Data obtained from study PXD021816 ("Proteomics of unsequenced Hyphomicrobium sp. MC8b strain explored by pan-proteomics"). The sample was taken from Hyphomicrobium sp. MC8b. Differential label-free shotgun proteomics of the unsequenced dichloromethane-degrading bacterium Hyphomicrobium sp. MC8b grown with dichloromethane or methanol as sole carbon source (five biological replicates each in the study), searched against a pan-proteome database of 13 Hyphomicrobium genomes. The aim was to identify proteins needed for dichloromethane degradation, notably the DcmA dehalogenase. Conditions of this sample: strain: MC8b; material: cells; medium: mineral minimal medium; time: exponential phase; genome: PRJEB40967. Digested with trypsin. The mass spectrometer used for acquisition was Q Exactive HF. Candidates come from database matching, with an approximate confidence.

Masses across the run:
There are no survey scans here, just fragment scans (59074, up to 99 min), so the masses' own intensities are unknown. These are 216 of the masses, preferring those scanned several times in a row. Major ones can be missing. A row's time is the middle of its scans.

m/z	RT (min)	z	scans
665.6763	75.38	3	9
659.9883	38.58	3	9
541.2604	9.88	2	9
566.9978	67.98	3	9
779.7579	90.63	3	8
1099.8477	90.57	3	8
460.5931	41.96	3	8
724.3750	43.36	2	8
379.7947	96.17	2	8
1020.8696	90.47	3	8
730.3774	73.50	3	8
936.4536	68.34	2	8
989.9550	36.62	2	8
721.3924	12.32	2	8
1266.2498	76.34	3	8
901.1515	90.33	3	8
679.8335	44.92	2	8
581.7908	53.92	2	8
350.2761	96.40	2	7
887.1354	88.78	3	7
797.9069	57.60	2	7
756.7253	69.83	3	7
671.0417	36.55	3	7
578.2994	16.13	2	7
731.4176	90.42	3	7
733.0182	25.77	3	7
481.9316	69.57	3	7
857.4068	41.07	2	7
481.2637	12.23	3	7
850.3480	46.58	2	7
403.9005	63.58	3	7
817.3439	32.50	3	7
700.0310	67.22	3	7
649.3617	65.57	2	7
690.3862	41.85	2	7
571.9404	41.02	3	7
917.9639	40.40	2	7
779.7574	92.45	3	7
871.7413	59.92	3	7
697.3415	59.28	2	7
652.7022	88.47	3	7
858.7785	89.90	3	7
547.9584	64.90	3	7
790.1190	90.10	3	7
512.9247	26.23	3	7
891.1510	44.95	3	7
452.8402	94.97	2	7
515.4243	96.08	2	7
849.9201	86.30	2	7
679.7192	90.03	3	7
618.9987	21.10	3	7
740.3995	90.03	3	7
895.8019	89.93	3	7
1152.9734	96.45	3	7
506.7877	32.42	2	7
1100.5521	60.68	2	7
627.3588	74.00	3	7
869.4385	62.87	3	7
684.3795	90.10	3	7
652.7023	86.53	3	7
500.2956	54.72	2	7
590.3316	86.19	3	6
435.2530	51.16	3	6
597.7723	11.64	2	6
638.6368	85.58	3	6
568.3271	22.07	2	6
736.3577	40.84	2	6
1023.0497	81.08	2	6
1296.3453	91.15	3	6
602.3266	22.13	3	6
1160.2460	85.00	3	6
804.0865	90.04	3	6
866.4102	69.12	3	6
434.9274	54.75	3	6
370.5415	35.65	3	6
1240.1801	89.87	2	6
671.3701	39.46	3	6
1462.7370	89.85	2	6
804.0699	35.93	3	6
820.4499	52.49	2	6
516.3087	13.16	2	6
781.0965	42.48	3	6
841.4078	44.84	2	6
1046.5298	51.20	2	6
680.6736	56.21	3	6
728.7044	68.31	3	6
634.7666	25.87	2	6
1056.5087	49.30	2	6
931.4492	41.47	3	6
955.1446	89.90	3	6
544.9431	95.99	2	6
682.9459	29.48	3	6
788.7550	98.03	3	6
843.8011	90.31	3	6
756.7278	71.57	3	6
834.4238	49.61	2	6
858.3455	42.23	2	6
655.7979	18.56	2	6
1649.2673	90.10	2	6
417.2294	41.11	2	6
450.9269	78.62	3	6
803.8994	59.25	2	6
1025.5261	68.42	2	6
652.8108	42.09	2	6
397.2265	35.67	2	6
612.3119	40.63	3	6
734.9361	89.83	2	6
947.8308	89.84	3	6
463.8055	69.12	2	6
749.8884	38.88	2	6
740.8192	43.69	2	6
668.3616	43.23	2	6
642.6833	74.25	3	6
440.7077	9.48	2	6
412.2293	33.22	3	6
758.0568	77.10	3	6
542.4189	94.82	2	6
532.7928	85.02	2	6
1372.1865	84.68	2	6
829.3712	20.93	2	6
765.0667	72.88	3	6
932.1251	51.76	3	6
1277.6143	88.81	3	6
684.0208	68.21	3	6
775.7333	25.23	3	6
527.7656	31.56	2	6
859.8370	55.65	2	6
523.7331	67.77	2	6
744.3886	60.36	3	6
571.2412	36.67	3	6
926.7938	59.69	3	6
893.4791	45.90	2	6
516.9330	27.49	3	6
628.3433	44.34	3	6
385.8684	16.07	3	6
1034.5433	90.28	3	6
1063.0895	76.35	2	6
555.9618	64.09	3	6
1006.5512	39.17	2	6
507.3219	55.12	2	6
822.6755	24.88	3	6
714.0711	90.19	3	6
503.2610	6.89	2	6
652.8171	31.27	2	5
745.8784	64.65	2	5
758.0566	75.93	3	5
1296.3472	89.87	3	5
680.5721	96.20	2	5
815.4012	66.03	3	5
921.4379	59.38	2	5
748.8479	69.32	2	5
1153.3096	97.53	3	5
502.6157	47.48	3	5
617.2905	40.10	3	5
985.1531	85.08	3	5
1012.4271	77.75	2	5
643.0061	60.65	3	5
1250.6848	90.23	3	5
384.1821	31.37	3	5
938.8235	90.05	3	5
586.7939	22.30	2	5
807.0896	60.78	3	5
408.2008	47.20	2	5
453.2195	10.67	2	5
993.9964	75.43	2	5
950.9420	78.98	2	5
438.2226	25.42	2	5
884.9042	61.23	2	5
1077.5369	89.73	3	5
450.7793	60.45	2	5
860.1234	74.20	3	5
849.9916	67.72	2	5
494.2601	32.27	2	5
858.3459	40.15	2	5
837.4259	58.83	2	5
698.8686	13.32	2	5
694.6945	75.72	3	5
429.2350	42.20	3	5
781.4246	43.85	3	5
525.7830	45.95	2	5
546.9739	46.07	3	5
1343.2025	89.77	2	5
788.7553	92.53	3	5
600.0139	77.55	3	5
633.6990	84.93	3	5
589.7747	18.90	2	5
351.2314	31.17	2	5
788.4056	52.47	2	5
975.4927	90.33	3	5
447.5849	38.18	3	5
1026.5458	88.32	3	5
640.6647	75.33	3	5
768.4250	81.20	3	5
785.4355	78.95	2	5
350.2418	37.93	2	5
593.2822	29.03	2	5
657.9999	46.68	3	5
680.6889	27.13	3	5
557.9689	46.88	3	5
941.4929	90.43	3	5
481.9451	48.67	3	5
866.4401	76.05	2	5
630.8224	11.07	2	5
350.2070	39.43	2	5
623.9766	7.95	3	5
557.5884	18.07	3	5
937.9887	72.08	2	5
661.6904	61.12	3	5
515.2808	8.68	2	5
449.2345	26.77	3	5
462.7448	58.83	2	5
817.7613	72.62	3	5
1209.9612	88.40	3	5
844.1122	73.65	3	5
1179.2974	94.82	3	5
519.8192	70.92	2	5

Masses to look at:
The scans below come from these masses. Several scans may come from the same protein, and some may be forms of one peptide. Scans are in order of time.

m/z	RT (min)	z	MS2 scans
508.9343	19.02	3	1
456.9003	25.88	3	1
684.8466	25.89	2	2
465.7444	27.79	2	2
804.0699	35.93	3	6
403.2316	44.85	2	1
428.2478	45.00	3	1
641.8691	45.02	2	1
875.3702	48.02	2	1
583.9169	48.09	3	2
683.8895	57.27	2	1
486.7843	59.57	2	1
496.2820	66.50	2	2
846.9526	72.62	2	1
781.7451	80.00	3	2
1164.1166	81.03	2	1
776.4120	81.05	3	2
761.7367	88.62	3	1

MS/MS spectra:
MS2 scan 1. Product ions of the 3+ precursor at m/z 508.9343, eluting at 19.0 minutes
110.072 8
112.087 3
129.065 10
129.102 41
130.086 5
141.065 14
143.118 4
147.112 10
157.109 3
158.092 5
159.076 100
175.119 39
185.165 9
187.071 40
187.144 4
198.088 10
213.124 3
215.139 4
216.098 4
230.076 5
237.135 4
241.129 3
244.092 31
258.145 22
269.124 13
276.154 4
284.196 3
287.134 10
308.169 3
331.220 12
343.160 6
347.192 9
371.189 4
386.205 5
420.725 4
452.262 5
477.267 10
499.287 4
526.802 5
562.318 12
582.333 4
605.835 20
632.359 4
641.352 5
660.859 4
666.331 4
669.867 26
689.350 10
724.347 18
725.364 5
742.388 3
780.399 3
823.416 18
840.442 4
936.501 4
Peak identities: 159.076 (a2); 187.071 (b2); 175.119 (y1); 244.092 (b3); 669.867 (y13++); 258.145 (internal SAV); 605.835 (y11++); 724.347 (y6-NH3); 331.220 (y2); 562.318 (y10++); 287.134 (internal AGAS); 477.267 (y8++); 129.065 (internal AG); 110.072 (imm(H)); 526.802 (y9++); 641.352 (y12++); 158.092 (y1-NH3); 936.501 (y8-NH3); 216.098 (a3); 420.725 (y7++); 371.189 (y6++); 660.859 (y13-H2O++); 840.442 (y7); 112.087 (imm(R-NH3)); 284.196 (internal AVI); 157.109 (y1-H2O)
Likeliest peptide: DAGASAVIVGHSERR
Confidence in the match: 99%

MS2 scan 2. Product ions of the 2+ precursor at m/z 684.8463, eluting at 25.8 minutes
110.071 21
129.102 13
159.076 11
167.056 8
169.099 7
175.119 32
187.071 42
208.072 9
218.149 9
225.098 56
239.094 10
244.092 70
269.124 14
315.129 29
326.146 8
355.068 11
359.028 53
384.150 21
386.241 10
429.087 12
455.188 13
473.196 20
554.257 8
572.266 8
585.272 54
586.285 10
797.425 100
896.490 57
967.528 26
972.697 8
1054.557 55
Compared with scan 1, the neutral mass is about 156.10 Da lighter. Recurring here: that scan's b2, b3 and y1.
Peak identities: 797.425 (y7); 244.092 (b3); 896.490 (y8); 225.098 (internal HS); 1054.557 (y10); 585.272 (y5); 187.071 (b2); 175.119 (y1); 315.129 (b4); 967.528 (y9); 110.071 (imm(H)); 384.150 (b5-H2O); 473.196 (b6); 455.188 (b6-H2O); 159.076 (a2); 572.266 (b7); 554.257 (b7-H2O)
Likeliest peptide: DAGASAVIVGHSER
Confidence in the match: 99%

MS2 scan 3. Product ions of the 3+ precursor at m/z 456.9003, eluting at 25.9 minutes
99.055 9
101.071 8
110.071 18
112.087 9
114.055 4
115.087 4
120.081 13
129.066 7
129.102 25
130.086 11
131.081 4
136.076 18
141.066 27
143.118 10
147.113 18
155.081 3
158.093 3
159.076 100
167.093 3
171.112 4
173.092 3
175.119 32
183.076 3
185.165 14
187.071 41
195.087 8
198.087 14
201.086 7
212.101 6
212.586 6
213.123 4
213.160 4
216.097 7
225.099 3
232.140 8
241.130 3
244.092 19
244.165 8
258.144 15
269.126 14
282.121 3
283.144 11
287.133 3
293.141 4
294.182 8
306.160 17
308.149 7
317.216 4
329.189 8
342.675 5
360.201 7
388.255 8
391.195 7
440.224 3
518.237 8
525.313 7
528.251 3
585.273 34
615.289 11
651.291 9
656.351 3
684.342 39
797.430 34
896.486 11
The same neutral mass as scan 2, at another charge and at about the same time. Recurring here: scan 2's b2, b3, y1, y5, y7 and y8.
Peak identities: 159.076 (a2); 187.071 (b2); 684.342 (y6); 797.430 (y7); 585.273 (y5); 175.119 (y1); 244.092 (b3); 110.071 (imm(H)); 258.144 (internal SAV); 185.165 (internal VI-CO); 896.486 (y8); 143.118 (internal AV-CO); 112.087 (imm(R-NH3)); 101.071 (internal AG-CO); 195.087 (internal GH); 391.195 (y3); 216.097 (a3); 129.066 (internal AG); 342.675 (y6++); 293.141 (y5++); 213.160 (internal VI); 171.112 (internal AV); 287.133 (y2-NH3); 528.251 (y4); 158.093 (y1-NH3); 167.093 (internal GH-CO); 282.121 (internal GHS); 225.099 (internal HS)
Likeliest peptide: DAGASAVIVGHSER
Confidence in the match: 99%

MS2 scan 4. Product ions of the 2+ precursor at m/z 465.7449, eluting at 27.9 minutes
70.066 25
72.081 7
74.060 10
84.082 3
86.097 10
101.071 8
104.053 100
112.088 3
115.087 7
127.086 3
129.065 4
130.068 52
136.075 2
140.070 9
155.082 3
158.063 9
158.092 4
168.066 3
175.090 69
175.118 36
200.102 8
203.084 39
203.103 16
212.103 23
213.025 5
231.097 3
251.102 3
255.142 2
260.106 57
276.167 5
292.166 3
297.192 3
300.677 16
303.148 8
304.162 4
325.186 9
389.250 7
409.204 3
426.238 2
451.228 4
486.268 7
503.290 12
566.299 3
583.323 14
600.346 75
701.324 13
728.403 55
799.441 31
Peak identities: none made
Likeliest peptide: unknown

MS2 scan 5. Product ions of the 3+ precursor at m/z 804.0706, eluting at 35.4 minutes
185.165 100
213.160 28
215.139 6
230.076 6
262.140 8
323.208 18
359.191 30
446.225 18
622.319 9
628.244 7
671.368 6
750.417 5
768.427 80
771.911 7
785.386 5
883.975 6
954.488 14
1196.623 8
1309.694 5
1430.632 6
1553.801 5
Peak identities: none made
Likeliest peptide: none found

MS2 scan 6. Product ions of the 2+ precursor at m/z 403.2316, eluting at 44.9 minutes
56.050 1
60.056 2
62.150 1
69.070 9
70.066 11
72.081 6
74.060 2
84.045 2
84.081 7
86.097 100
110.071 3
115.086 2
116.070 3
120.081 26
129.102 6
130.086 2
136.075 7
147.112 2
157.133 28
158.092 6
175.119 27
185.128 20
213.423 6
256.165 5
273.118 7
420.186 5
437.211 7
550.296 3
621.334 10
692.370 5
Peak identities: 86.097 (imm(L/I)); 157.133 (a2); 175.119 (y1); 120.081 (imm(F)); 185.128 (b2); 621.334 (y5); 437.211 (y3); 273.118 (y2-NH3); 158.092 (y1-NH3); 256.165 (b3); 692.370 (y6); 420.186 (y3-NH3); 550.296 (y4)
Likeliest peptide: LAAIFDR
Confidence in the match: 99%

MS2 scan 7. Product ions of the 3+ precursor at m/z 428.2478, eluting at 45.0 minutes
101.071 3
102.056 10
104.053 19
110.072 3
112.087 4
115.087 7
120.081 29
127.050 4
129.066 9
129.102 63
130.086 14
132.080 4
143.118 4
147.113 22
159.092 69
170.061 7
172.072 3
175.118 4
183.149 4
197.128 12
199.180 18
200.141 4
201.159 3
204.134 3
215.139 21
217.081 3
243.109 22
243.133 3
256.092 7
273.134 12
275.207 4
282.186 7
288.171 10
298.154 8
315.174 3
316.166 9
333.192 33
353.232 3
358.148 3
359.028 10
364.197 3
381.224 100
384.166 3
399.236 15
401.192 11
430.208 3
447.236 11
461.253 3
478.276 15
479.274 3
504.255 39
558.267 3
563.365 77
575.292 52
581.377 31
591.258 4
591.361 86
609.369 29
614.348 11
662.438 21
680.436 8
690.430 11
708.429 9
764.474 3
Peak identities: 381.224 (b3-H2O); 591.361 (b5-H2O); 159.092 (imm(W)); 129.102 (y1-H2O); 575.292 (y5); 504.255 (y4); 333.192 (y2); 581.377 (a5); 609.369 (b5); 147.113 (y1); 243.109 (internal AGN); 215.139 (a2); 399.236 (b3); 478.276 (b4-H2O); 130.086 (y1-NH3); 447.236 (y3); 690.430 (b6-H2O); 102.056 (a1); 316.166 (y2-NH3); 129.066 (internal AG); 112.087 (imm(R-NH3)); 172.072 (internal GN); 430.208 (y3-NH3); 243.133 (b2); 558.267 (y5-NH3); 101.071 (internal AG-CO); 358.148 (internal GNW)
Likeliest peptide: EIRPLVAGNWK
Confidence in the match: 99%

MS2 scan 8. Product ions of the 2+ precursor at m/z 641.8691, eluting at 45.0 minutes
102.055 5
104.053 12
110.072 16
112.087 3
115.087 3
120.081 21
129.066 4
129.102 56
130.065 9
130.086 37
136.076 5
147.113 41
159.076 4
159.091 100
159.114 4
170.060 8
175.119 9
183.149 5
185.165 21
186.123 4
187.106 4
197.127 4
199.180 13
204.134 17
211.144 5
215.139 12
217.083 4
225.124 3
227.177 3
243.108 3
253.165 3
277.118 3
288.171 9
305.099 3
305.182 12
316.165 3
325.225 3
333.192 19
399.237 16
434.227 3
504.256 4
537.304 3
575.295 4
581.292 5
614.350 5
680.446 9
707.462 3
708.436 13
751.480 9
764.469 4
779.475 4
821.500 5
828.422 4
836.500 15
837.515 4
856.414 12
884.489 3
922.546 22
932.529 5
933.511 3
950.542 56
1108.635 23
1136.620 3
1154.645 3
Same neutral mass as scan 7, at another charge and at about the same time. The peaks in common include scan 7's b3, y1, y2, y4 and y5.
Peak identities: 159.091 (imm(W)); 950.542 (b9); 129.102 (y1-H2O); 147.113 (y1); 130.086 (y1-NH3); 922.546 (a9); 333.192 (y2); 399.237 (b3); 836.500 (b8); 708.436 (b6); 215.139 (a2); 680.446 (a6); 751.480 (a7); 183.149 (internal PL-CO); 102.055 (a1); 932.529 (b9-H2O); 211.144 (internal PL); 779.475 (b7); 129.066 (internal AG); 504.256 (y4); 575.295 (y5); 112.087 (imm(R-NH3)); 316.165 (y2-NH3); 884.489 (y8); 1136.620 (b10); 933.511 (b9-NH3); 225.124 (b2-H2O); 243.108 (internal AGN)
Likeliest peptide: EIRPLVAGNWK
Confidence in the match: 99%

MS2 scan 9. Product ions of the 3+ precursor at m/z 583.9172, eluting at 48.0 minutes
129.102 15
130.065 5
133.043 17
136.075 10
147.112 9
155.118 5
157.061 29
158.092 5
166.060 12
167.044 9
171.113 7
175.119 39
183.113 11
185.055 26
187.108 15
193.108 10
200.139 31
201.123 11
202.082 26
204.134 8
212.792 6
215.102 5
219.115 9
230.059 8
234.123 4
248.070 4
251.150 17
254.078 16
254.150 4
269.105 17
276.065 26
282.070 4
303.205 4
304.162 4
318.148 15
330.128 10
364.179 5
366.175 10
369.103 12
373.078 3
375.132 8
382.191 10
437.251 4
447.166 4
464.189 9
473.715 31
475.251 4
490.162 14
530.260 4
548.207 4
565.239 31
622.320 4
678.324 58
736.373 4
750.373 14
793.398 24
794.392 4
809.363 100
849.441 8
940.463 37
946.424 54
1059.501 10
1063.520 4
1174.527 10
Peak identities: 809.363 (y6); 678.324 (y5); 946.424 (y7); 175.119 (y1); 473.715 (y7++); 565.239 (y4); 276.065 (internal C[Carbamidomethyl]D); 202.082 (b2); 185.055 (b2-NH3); 269.105 (internal HM); 251.150 (internal IH); 133.043 (imm(C(cam))); 187.108 (internal DV-CO); 490.162 (internal C[Carbamidomethyl]DVD); 1174.527 (y9); 330.128 (internal DVD); 382.191 (internal IHM); 1059.501 (y8); 366.175 (internal DIH); 464.189 (y3); 375.132 (internal C[Carbamidomethyl]DV); 215.102 (internal DV); 158.092 (y1-NH3); 447.166 (y3-NH3); 304.162 (y2); 530.260 (y8++); 248.070 (internal C[Carbamidomethyl]D-CO); 548.207 (y4-NH3)
Likeliest peptide: SNC[Carbamidomethyl]DVDIHMLTC[Carbamidomethyl]ER
Confidence in the match: 99%

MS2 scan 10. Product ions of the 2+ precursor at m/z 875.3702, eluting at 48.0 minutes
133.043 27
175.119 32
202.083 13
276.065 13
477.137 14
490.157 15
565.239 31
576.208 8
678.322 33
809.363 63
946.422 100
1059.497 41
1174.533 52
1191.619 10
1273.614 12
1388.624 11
Same neutral mass as scan 9, at another charge and at about the same time. Recurring here: that scan's b2, y1, y4, y5, y6, y7, y8 and y9.
Peak identities: 946.422 (y7); 809.363 (y6); 1174.533 (y9); 1059.497 (y8); 678.322 (y5); 175.119 (y1); 565.239 (y4); 133.043 (imm(C(cam))); 490.157 (internal C[Carbamidomethyl]DVD); 477.137 (b4); 202.083 (b2); 276.065 (internal C[Carbamidomethyl]D); 1273.614 (y10); 1388.624 (y11); 576.208 (b5)
Likeliest peptide: SNC[Carbamidomethyl]DVDIHMLTC[Carbamidomethyl]ER
Confidence in the match: 99%

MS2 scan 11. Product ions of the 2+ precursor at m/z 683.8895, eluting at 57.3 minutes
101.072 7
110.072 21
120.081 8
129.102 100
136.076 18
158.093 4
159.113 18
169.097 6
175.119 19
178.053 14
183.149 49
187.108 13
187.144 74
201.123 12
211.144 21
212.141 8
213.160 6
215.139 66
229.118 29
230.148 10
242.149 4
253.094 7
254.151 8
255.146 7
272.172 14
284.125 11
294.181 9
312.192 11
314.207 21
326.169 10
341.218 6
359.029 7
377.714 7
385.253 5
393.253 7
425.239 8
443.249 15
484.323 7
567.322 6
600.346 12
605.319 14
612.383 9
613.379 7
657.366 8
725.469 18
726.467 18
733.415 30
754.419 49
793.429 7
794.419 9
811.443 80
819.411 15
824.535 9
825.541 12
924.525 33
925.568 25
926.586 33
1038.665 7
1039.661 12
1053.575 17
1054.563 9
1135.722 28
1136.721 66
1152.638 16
Peak identities: 811.443 (y9); 187.144 (a2); 215.139 (b2); 754.419 (y8); 924.525 (y10); 314.207 (b3); 175.119 (y1); 1053.575 (y11); 1152.638 (y12); 443.249 (b4); 600.346 (y6); 794.419 (y9-NH3); 657.366 (y7); 425.239 (b4-H2O); 377.714 (y8++); 793.429 (y9-H2O); 158.093 (y1-NH3)
Likeliest peptide: TIVEIGPGPGGLTR
Confidence in the match: 99%

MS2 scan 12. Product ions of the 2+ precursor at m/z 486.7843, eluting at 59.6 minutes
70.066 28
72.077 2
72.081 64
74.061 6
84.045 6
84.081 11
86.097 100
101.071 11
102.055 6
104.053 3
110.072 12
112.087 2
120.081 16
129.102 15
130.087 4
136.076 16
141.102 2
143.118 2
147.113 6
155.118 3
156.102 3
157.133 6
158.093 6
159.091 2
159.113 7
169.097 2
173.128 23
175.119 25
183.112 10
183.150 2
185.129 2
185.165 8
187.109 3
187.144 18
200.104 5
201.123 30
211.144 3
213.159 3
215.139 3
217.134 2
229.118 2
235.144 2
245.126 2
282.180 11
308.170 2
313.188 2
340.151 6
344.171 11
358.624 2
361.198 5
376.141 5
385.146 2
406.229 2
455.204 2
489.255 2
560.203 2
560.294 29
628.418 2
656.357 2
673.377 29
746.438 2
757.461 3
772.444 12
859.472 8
Peak identities: 86.097 (imm(L/I)); 72.081 (imm(V)); 201.123 (b2); 560.294 (y4); 673.377 (y5); 175.119 (y1); 173.128 (a2); 772.444 (y6); 282.180 (b3-H2O); 101.071 (imm(Q)); 344.171 (y2-NH3); 183.112 (b2-H2O); 859.472 (y7); 185.165 (internal VL-CO); 159.113 (internal SV-CO); 84.045 (imm(Q-NH3)); 157.133 (internal LA-CO); 158.093 (y1-NH3); 361.198 (y2); 200.104 (internal AQ); 187.109 (internal SV); 213.159 (internal VL); 489.255 (y3); 185.129 (internal LA); 159.091 (imm(W)); 313.188 (internal LAQ); 112.087 (imm(R-NH3)); 169.097 (internal SV-H2O); 656.357 (y5-NH3)
Likeliest peptide: LSVLAQWR
Confidence in the match: 99%

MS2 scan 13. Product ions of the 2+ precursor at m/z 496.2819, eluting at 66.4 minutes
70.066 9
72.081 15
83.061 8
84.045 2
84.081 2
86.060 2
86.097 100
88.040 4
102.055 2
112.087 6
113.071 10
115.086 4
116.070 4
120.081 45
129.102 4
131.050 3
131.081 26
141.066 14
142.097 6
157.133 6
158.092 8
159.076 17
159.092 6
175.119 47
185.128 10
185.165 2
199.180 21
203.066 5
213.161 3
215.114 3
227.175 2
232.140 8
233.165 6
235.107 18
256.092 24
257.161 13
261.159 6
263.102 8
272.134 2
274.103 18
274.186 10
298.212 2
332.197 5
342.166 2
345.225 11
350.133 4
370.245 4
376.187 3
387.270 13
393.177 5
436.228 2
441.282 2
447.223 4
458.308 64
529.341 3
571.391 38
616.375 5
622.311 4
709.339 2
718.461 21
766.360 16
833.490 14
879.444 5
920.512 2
Peak identities: 86.097 (imm(L/I)); 458.308 (y4); 175.119 (y1); 120.081 (imm(F)); 571.391 (y5); 131.081 (a2); 256.092 (b3-H2O); 718.461 (y6); 274.103 (b3); 235.107 (internal DF-CO); 159.076 (b2); 72.081 (imm(V)); 833.490 (y7); 141.066 (b2-H2O); 257.161 (y2-NH3); 387.270 (y3); 274.186 (y2); 185.128 (internal LA); 158.092 (y1-NH3); 263.102 (internal DF); 233.165 (internal FL-CO); 157.133 (internal LA-CO); 261.159 (internal FL); 112.087 (imm(R-NH3)); 332.197 (internal FLA); 203.066 (internal SD); 370.245 (y3-NH3); 447.223 (internal DFLA); 350.133 (internal SDF); 88.040 (imm(D)); 213.161 (internal IV); 376.187 (internal DFL); 441.282 (y4-NH3); 185.165 (internal IV-CO); 920.512 (y8); 298.212 (internal LAI)
Likeliest peptide: ASDFLAIVR
Confidence in the match: 99%

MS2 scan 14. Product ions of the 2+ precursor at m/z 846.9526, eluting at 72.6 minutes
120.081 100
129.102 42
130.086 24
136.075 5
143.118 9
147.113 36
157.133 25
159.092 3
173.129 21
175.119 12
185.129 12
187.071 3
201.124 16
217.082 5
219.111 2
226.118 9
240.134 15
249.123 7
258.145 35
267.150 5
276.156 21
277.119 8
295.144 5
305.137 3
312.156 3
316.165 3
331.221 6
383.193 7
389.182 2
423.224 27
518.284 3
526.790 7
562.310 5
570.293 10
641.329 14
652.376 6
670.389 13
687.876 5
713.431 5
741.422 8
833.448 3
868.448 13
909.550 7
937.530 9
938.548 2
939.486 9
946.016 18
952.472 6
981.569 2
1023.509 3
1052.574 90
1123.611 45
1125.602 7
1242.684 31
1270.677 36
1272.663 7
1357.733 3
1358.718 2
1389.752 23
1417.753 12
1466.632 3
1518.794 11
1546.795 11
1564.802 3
Peak identities: 120.081 (imm(F)); 1052.574 (b10); 1123.611 (b11); 129.102 (y1-H2O); 147.113 (y1); 1270.677 (b12); 258.145 (y2-H2O); 1242.684 (a12); 423.224 (y3); 157.133 (a2); 130.086 (y1-NH3); 1389.752 (a13); 276.156 (y2); 173.129 (internal LS-CO); 201.124 (internal LS); 641.329 (y5); 670.389 (b6); 185.129 (b2); 1417.753 (b13); 1518.794 (a14); 1546.795 (b14); 570.293 (y4); 741.422 (b7); 277.119 (internal FE); 249.123 (internal FE-CO); 383.193 (b4-H2O); 526.790 (b10++); 652.376 (b6-H2O); 952.472 (y8); 562.310 (b11++); 267.150 (internal FF-CO); 713.431 (a7); 295.144 (internal FF); 217.082 (internal SE); 1023.509 (y9); 187.071 (internal DA); 312.156 (internal PVD); 219.111 (internal AF)
Likeliest peptide: ALSELRAPVDAFFEK
Confidence in the match: 99%

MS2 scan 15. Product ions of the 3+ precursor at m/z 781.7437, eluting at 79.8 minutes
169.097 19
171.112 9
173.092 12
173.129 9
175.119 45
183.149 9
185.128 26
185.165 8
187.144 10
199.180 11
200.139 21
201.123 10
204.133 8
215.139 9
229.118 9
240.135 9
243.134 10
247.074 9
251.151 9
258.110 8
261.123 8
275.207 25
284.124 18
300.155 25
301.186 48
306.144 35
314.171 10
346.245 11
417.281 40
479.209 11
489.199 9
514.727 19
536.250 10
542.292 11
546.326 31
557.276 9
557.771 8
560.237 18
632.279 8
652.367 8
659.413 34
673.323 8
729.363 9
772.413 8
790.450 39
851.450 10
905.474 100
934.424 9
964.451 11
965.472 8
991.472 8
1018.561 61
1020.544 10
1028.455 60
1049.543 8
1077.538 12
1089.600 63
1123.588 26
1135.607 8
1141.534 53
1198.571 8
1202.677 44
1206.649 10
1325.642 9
Peak identities: 905.474 (y8); 1089.600 (y10); 1018.561 (y9); 1028.455 (b10); 1141.534 (b11); 1202.677 (y11); 417.281 (y4); 790.450 (y7); 306.144 (b3); 659.413 (y6); 546.326 (y5); 185.128 (internal AI); 300.155 (internal DAI); 275.207 (y2); 200.139 (internal AK); 514.727 (b10++); 1077.538 (b11-CH4SO); 479.209 (b9++); 964.451 (b10-CH4SO); 346.245 (y3); 201.123 (internal LD-CO); 314.171 (internal IEA); 243.134 (internal IE); 536.250 (b5-CH4SO); 215.139 (internal IE-CO); 1325.642 (b13); 229.118 (internal LD); 247.074 (internal DM); 489.199 (internal DMIE)
Likeliest peptide: TGFFM[Oxidation]GGKDAILALDMIEAAKK
Confidence in the match: 99%

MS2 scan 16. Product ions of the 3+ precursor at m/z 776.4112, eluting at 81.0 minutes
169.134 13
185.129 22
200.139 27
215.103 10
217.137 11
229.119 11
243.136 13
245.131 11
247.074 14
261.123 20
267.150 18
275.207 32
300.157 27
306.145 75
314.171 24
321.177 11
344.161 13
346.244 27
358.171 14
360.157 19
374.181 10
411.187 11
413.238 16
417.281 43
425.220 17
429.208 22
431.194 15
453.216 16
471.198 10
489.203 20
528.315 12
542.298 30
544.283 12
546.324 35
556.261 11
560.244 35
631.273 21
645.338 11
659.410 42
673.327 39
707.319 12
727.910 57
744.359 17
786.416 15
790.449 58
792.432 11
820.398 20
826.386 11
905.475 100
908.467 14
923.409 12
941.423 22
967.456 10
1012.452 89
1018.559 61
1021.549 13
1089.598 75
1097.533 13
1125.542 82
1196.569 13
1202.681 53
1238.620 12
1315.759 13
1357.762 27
Relative to scan 15, the neutral mass is about 16.00 Da lighter. Shared peaks include scan 15's y4, y5, y6, y7, y8, y9, y10 and y11. Shifted by that mass: that scan's b10 to 1012.452, b11 to 1125.542.
Peak identities: 905.475 (y8); 1012.452 (b10); 1125.542 (b11); 1089.598 (y10); 306.145 (b3); 1018.559 (y9); 790.449 (y7); 1202.681 (y11); 417.281 (y4); 659.410 (y6); 546.324 (y5); 275.207 (y2); 300.157 (internal DAI); 200.139 (internal AK); 346.244 (y3); 314.171 (internal IEA); 185.129 (internal AI); 941.423 (b9); 489.203 (internal DMIE); 360.157 (internal LDM); 425.220 (a4); 413.238 (internal DAIL); 453.216 (b4); 431.194 (internal ALDM); 358.171 (internal GGKD); 247.074 (internal DM); 1315.759 (y12); 923.409 (b9-H2O); 1238.620 (b12); 528.315 (y5-H2O); 245.131 (internal MI); 229.119 (internal LD); 217.137 (internal MI-CO); 826.386 (b8)
Likeliest peptide: TGFFMGGKDAILALDMIEAAKK
Confidence in the match: 99%

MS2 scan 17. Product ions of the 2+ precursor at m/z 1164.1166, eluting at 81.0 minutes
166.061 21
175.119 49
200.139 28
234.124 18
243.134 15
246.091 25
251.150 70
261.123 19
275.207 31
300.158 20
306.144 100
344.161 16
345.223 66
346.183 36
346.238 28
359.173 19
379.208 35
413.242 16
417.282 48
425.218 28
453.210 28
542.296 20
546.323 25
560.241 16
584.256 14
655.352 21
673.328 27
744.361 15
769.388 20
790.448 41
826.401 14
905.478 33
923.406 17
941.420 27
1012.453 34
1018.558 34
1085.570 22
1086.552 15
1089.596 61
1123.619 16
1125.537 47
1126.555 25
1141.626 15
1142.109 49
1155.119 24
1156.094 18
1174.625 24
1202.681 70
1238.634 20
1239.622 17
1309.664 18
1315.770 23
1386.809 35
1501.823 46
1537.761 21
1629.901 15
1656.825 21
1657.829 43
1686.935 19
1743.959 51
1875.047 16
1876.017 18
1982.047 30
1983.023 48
The same neutral mass as scan 16, at another charge and at about the same time. Recurring here: scan 16's y4, y5, y7, y8, y9, y10, y11 and y12.
Peak identities: 306.144 (b3); 1202.681 (y11); 1089.596 (y10); 1743.959 (y17); 417.282 (y4); 1125.537 (b11); 1501.823 (y14); 790.448 (y7); 1386.809 (y13); 1018.558 (y9); 1012.453 (b10); 905.478 (y8); 275.207 (y2); 425.218 (a4); 453.210 (b4); 346.238 (y3); 200.139 (internal AK); 941.420 (b9); 546.323 (y5); 246.091 (internal MGG); 1155.119 (precursor-H2O++); 1315.770 (y12); 1537.761 (b15); 769.388 (b15++); 1238.634 (b12); 1686.935 (y16); 1309.664 (b13); 923.406 (b9-H2O); 413.242 (internal DAIL); 1629.901 (y15); 243.134 (internal IE); 584.256 (b5); 826.401 (b8)
Likeliest peptide: TGFFMGGKDAILALDMIEAAKK
Confidence in the match: 99%

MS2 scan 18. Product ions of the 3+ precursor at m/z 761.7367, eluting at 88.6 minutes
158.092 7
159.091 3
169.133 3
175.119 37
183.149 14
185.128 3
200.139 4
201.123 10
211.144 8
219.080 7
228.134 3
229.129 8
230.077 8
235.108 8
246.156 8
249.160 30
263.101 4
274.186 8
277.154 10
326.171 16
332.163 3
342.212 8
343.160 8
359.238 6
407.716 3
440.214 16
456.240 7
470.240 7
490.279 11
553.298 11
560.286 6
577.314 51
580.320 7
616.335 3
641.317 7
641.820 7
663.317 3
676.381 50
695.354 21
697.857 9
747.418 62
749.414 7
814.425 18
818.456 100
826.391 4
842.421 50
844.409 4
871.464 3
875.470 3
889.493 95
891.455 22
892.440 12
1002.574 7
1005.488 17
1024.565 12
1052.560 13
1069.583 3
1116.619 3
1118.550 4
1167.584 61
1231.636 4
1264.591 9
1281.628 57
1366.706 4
Peak identities: 818.456 (y8); 889.493 (y9); 747.418 (y7); 1167.584 (b9); 1281.628 (b10); 577.314 (y5); 676.381 (y6); 842.421 (b6); 175.119 (y1); 695.354 (b5); 814.425 (a6); 440.214 (internal PLDN); 326.171 (internal PLD); 183.149 (internal PL-CO); 1052.560 (b8); 1024.565 (a8); 490.279 (y4); 553.298 (internal PLDNL); 697.857 (b11++); 1264.591 (b10-NH3); 229.129 (y2-NH3); 342.212 (y3-NH3); 246.156 (y2); 211.144 (internal PL); 230.077 (internal DN); 343.160 (internal LDN); 158.092 (y1-NH3); 641.820 (b10++ isotope); 1002.574 (y10); 219.080 (internal SM); 470.240 (b7++); 641.317 (b10++); 359.238 (y3); 560.286 (y5-NH3); 200.139 (internal NL-CO); 1231.636 (y12); 228.134 (internal NL); 332.163 (internal SML); 185.128 (internal LA); 1116.619 (y11)
Likeliest peptide: FVYREFPLDNLAAAVSMLAR
Confidence in the match: 99%

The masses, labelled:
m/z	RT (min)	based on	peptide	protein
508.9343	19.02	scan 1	DAGASAVIVGHSERR	tpiA
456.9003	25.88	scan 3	DAGASAVIVGHSER	tpiA
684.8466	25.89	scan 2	DAGASAVIVGHSER	tpiA
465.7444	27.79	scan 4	unknown	-
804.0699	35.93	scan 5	unknown	-
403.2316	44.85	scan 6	LAAIFDR	rsmA
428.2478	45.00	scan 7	EIRPLVAGNWK	tpiA
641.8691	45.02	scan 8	EIRPLVAGNWK	tpiA
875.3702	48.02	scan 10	SNC[Carbamidomethyl]DVDIHMLTC[Carbamidomethyl]ER	Uncharacterized protein (A0A1I7NM07)
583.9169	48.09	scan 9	SNC[Carbamidomethyl]DVDIHMLTC[Carbamidomethyl]ER	Uncharacterized protein (A0A1I7NM07)
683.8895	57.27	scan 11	TIVEIGPGPGGLTR	rsmA
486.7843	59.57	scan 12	LSVLAQWR	rsmA
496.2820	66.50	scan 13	ASDFLAIVR	tpiA
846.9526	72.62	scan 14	ALSELRAPVDAFFEK	-
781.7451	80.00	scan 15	TGFFM[Oxidation]GGKDAILALDMIEAAKK	-
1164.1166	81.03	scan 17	TGFFMGGKDAILALDMIEAAKK	-
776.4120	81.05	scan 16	TGFFMGGKDAILALDMIEAAKK	-
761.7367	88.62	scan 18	FVYREFPLDNLAAAVSMLAR	-

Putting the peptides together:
- Scans 1, 2, 3, 7, 8 and 13: 4 peptides of Triosephosphate isomerase (tpiA, A0A1I7NW68, Hyphomicrobium facile). These scans cover residues 7-17, 93-107 and 245-253 of its 258 residues.
- Scans 6, 11 and 12: 3 peptides of Ribosomal RNA small subunit methyltransferase A (rsmA, N0BB44, Hyphomicrobium denitrificans). These scans cover residues 53-66, 177-184 and 278-284 of its 290 residues.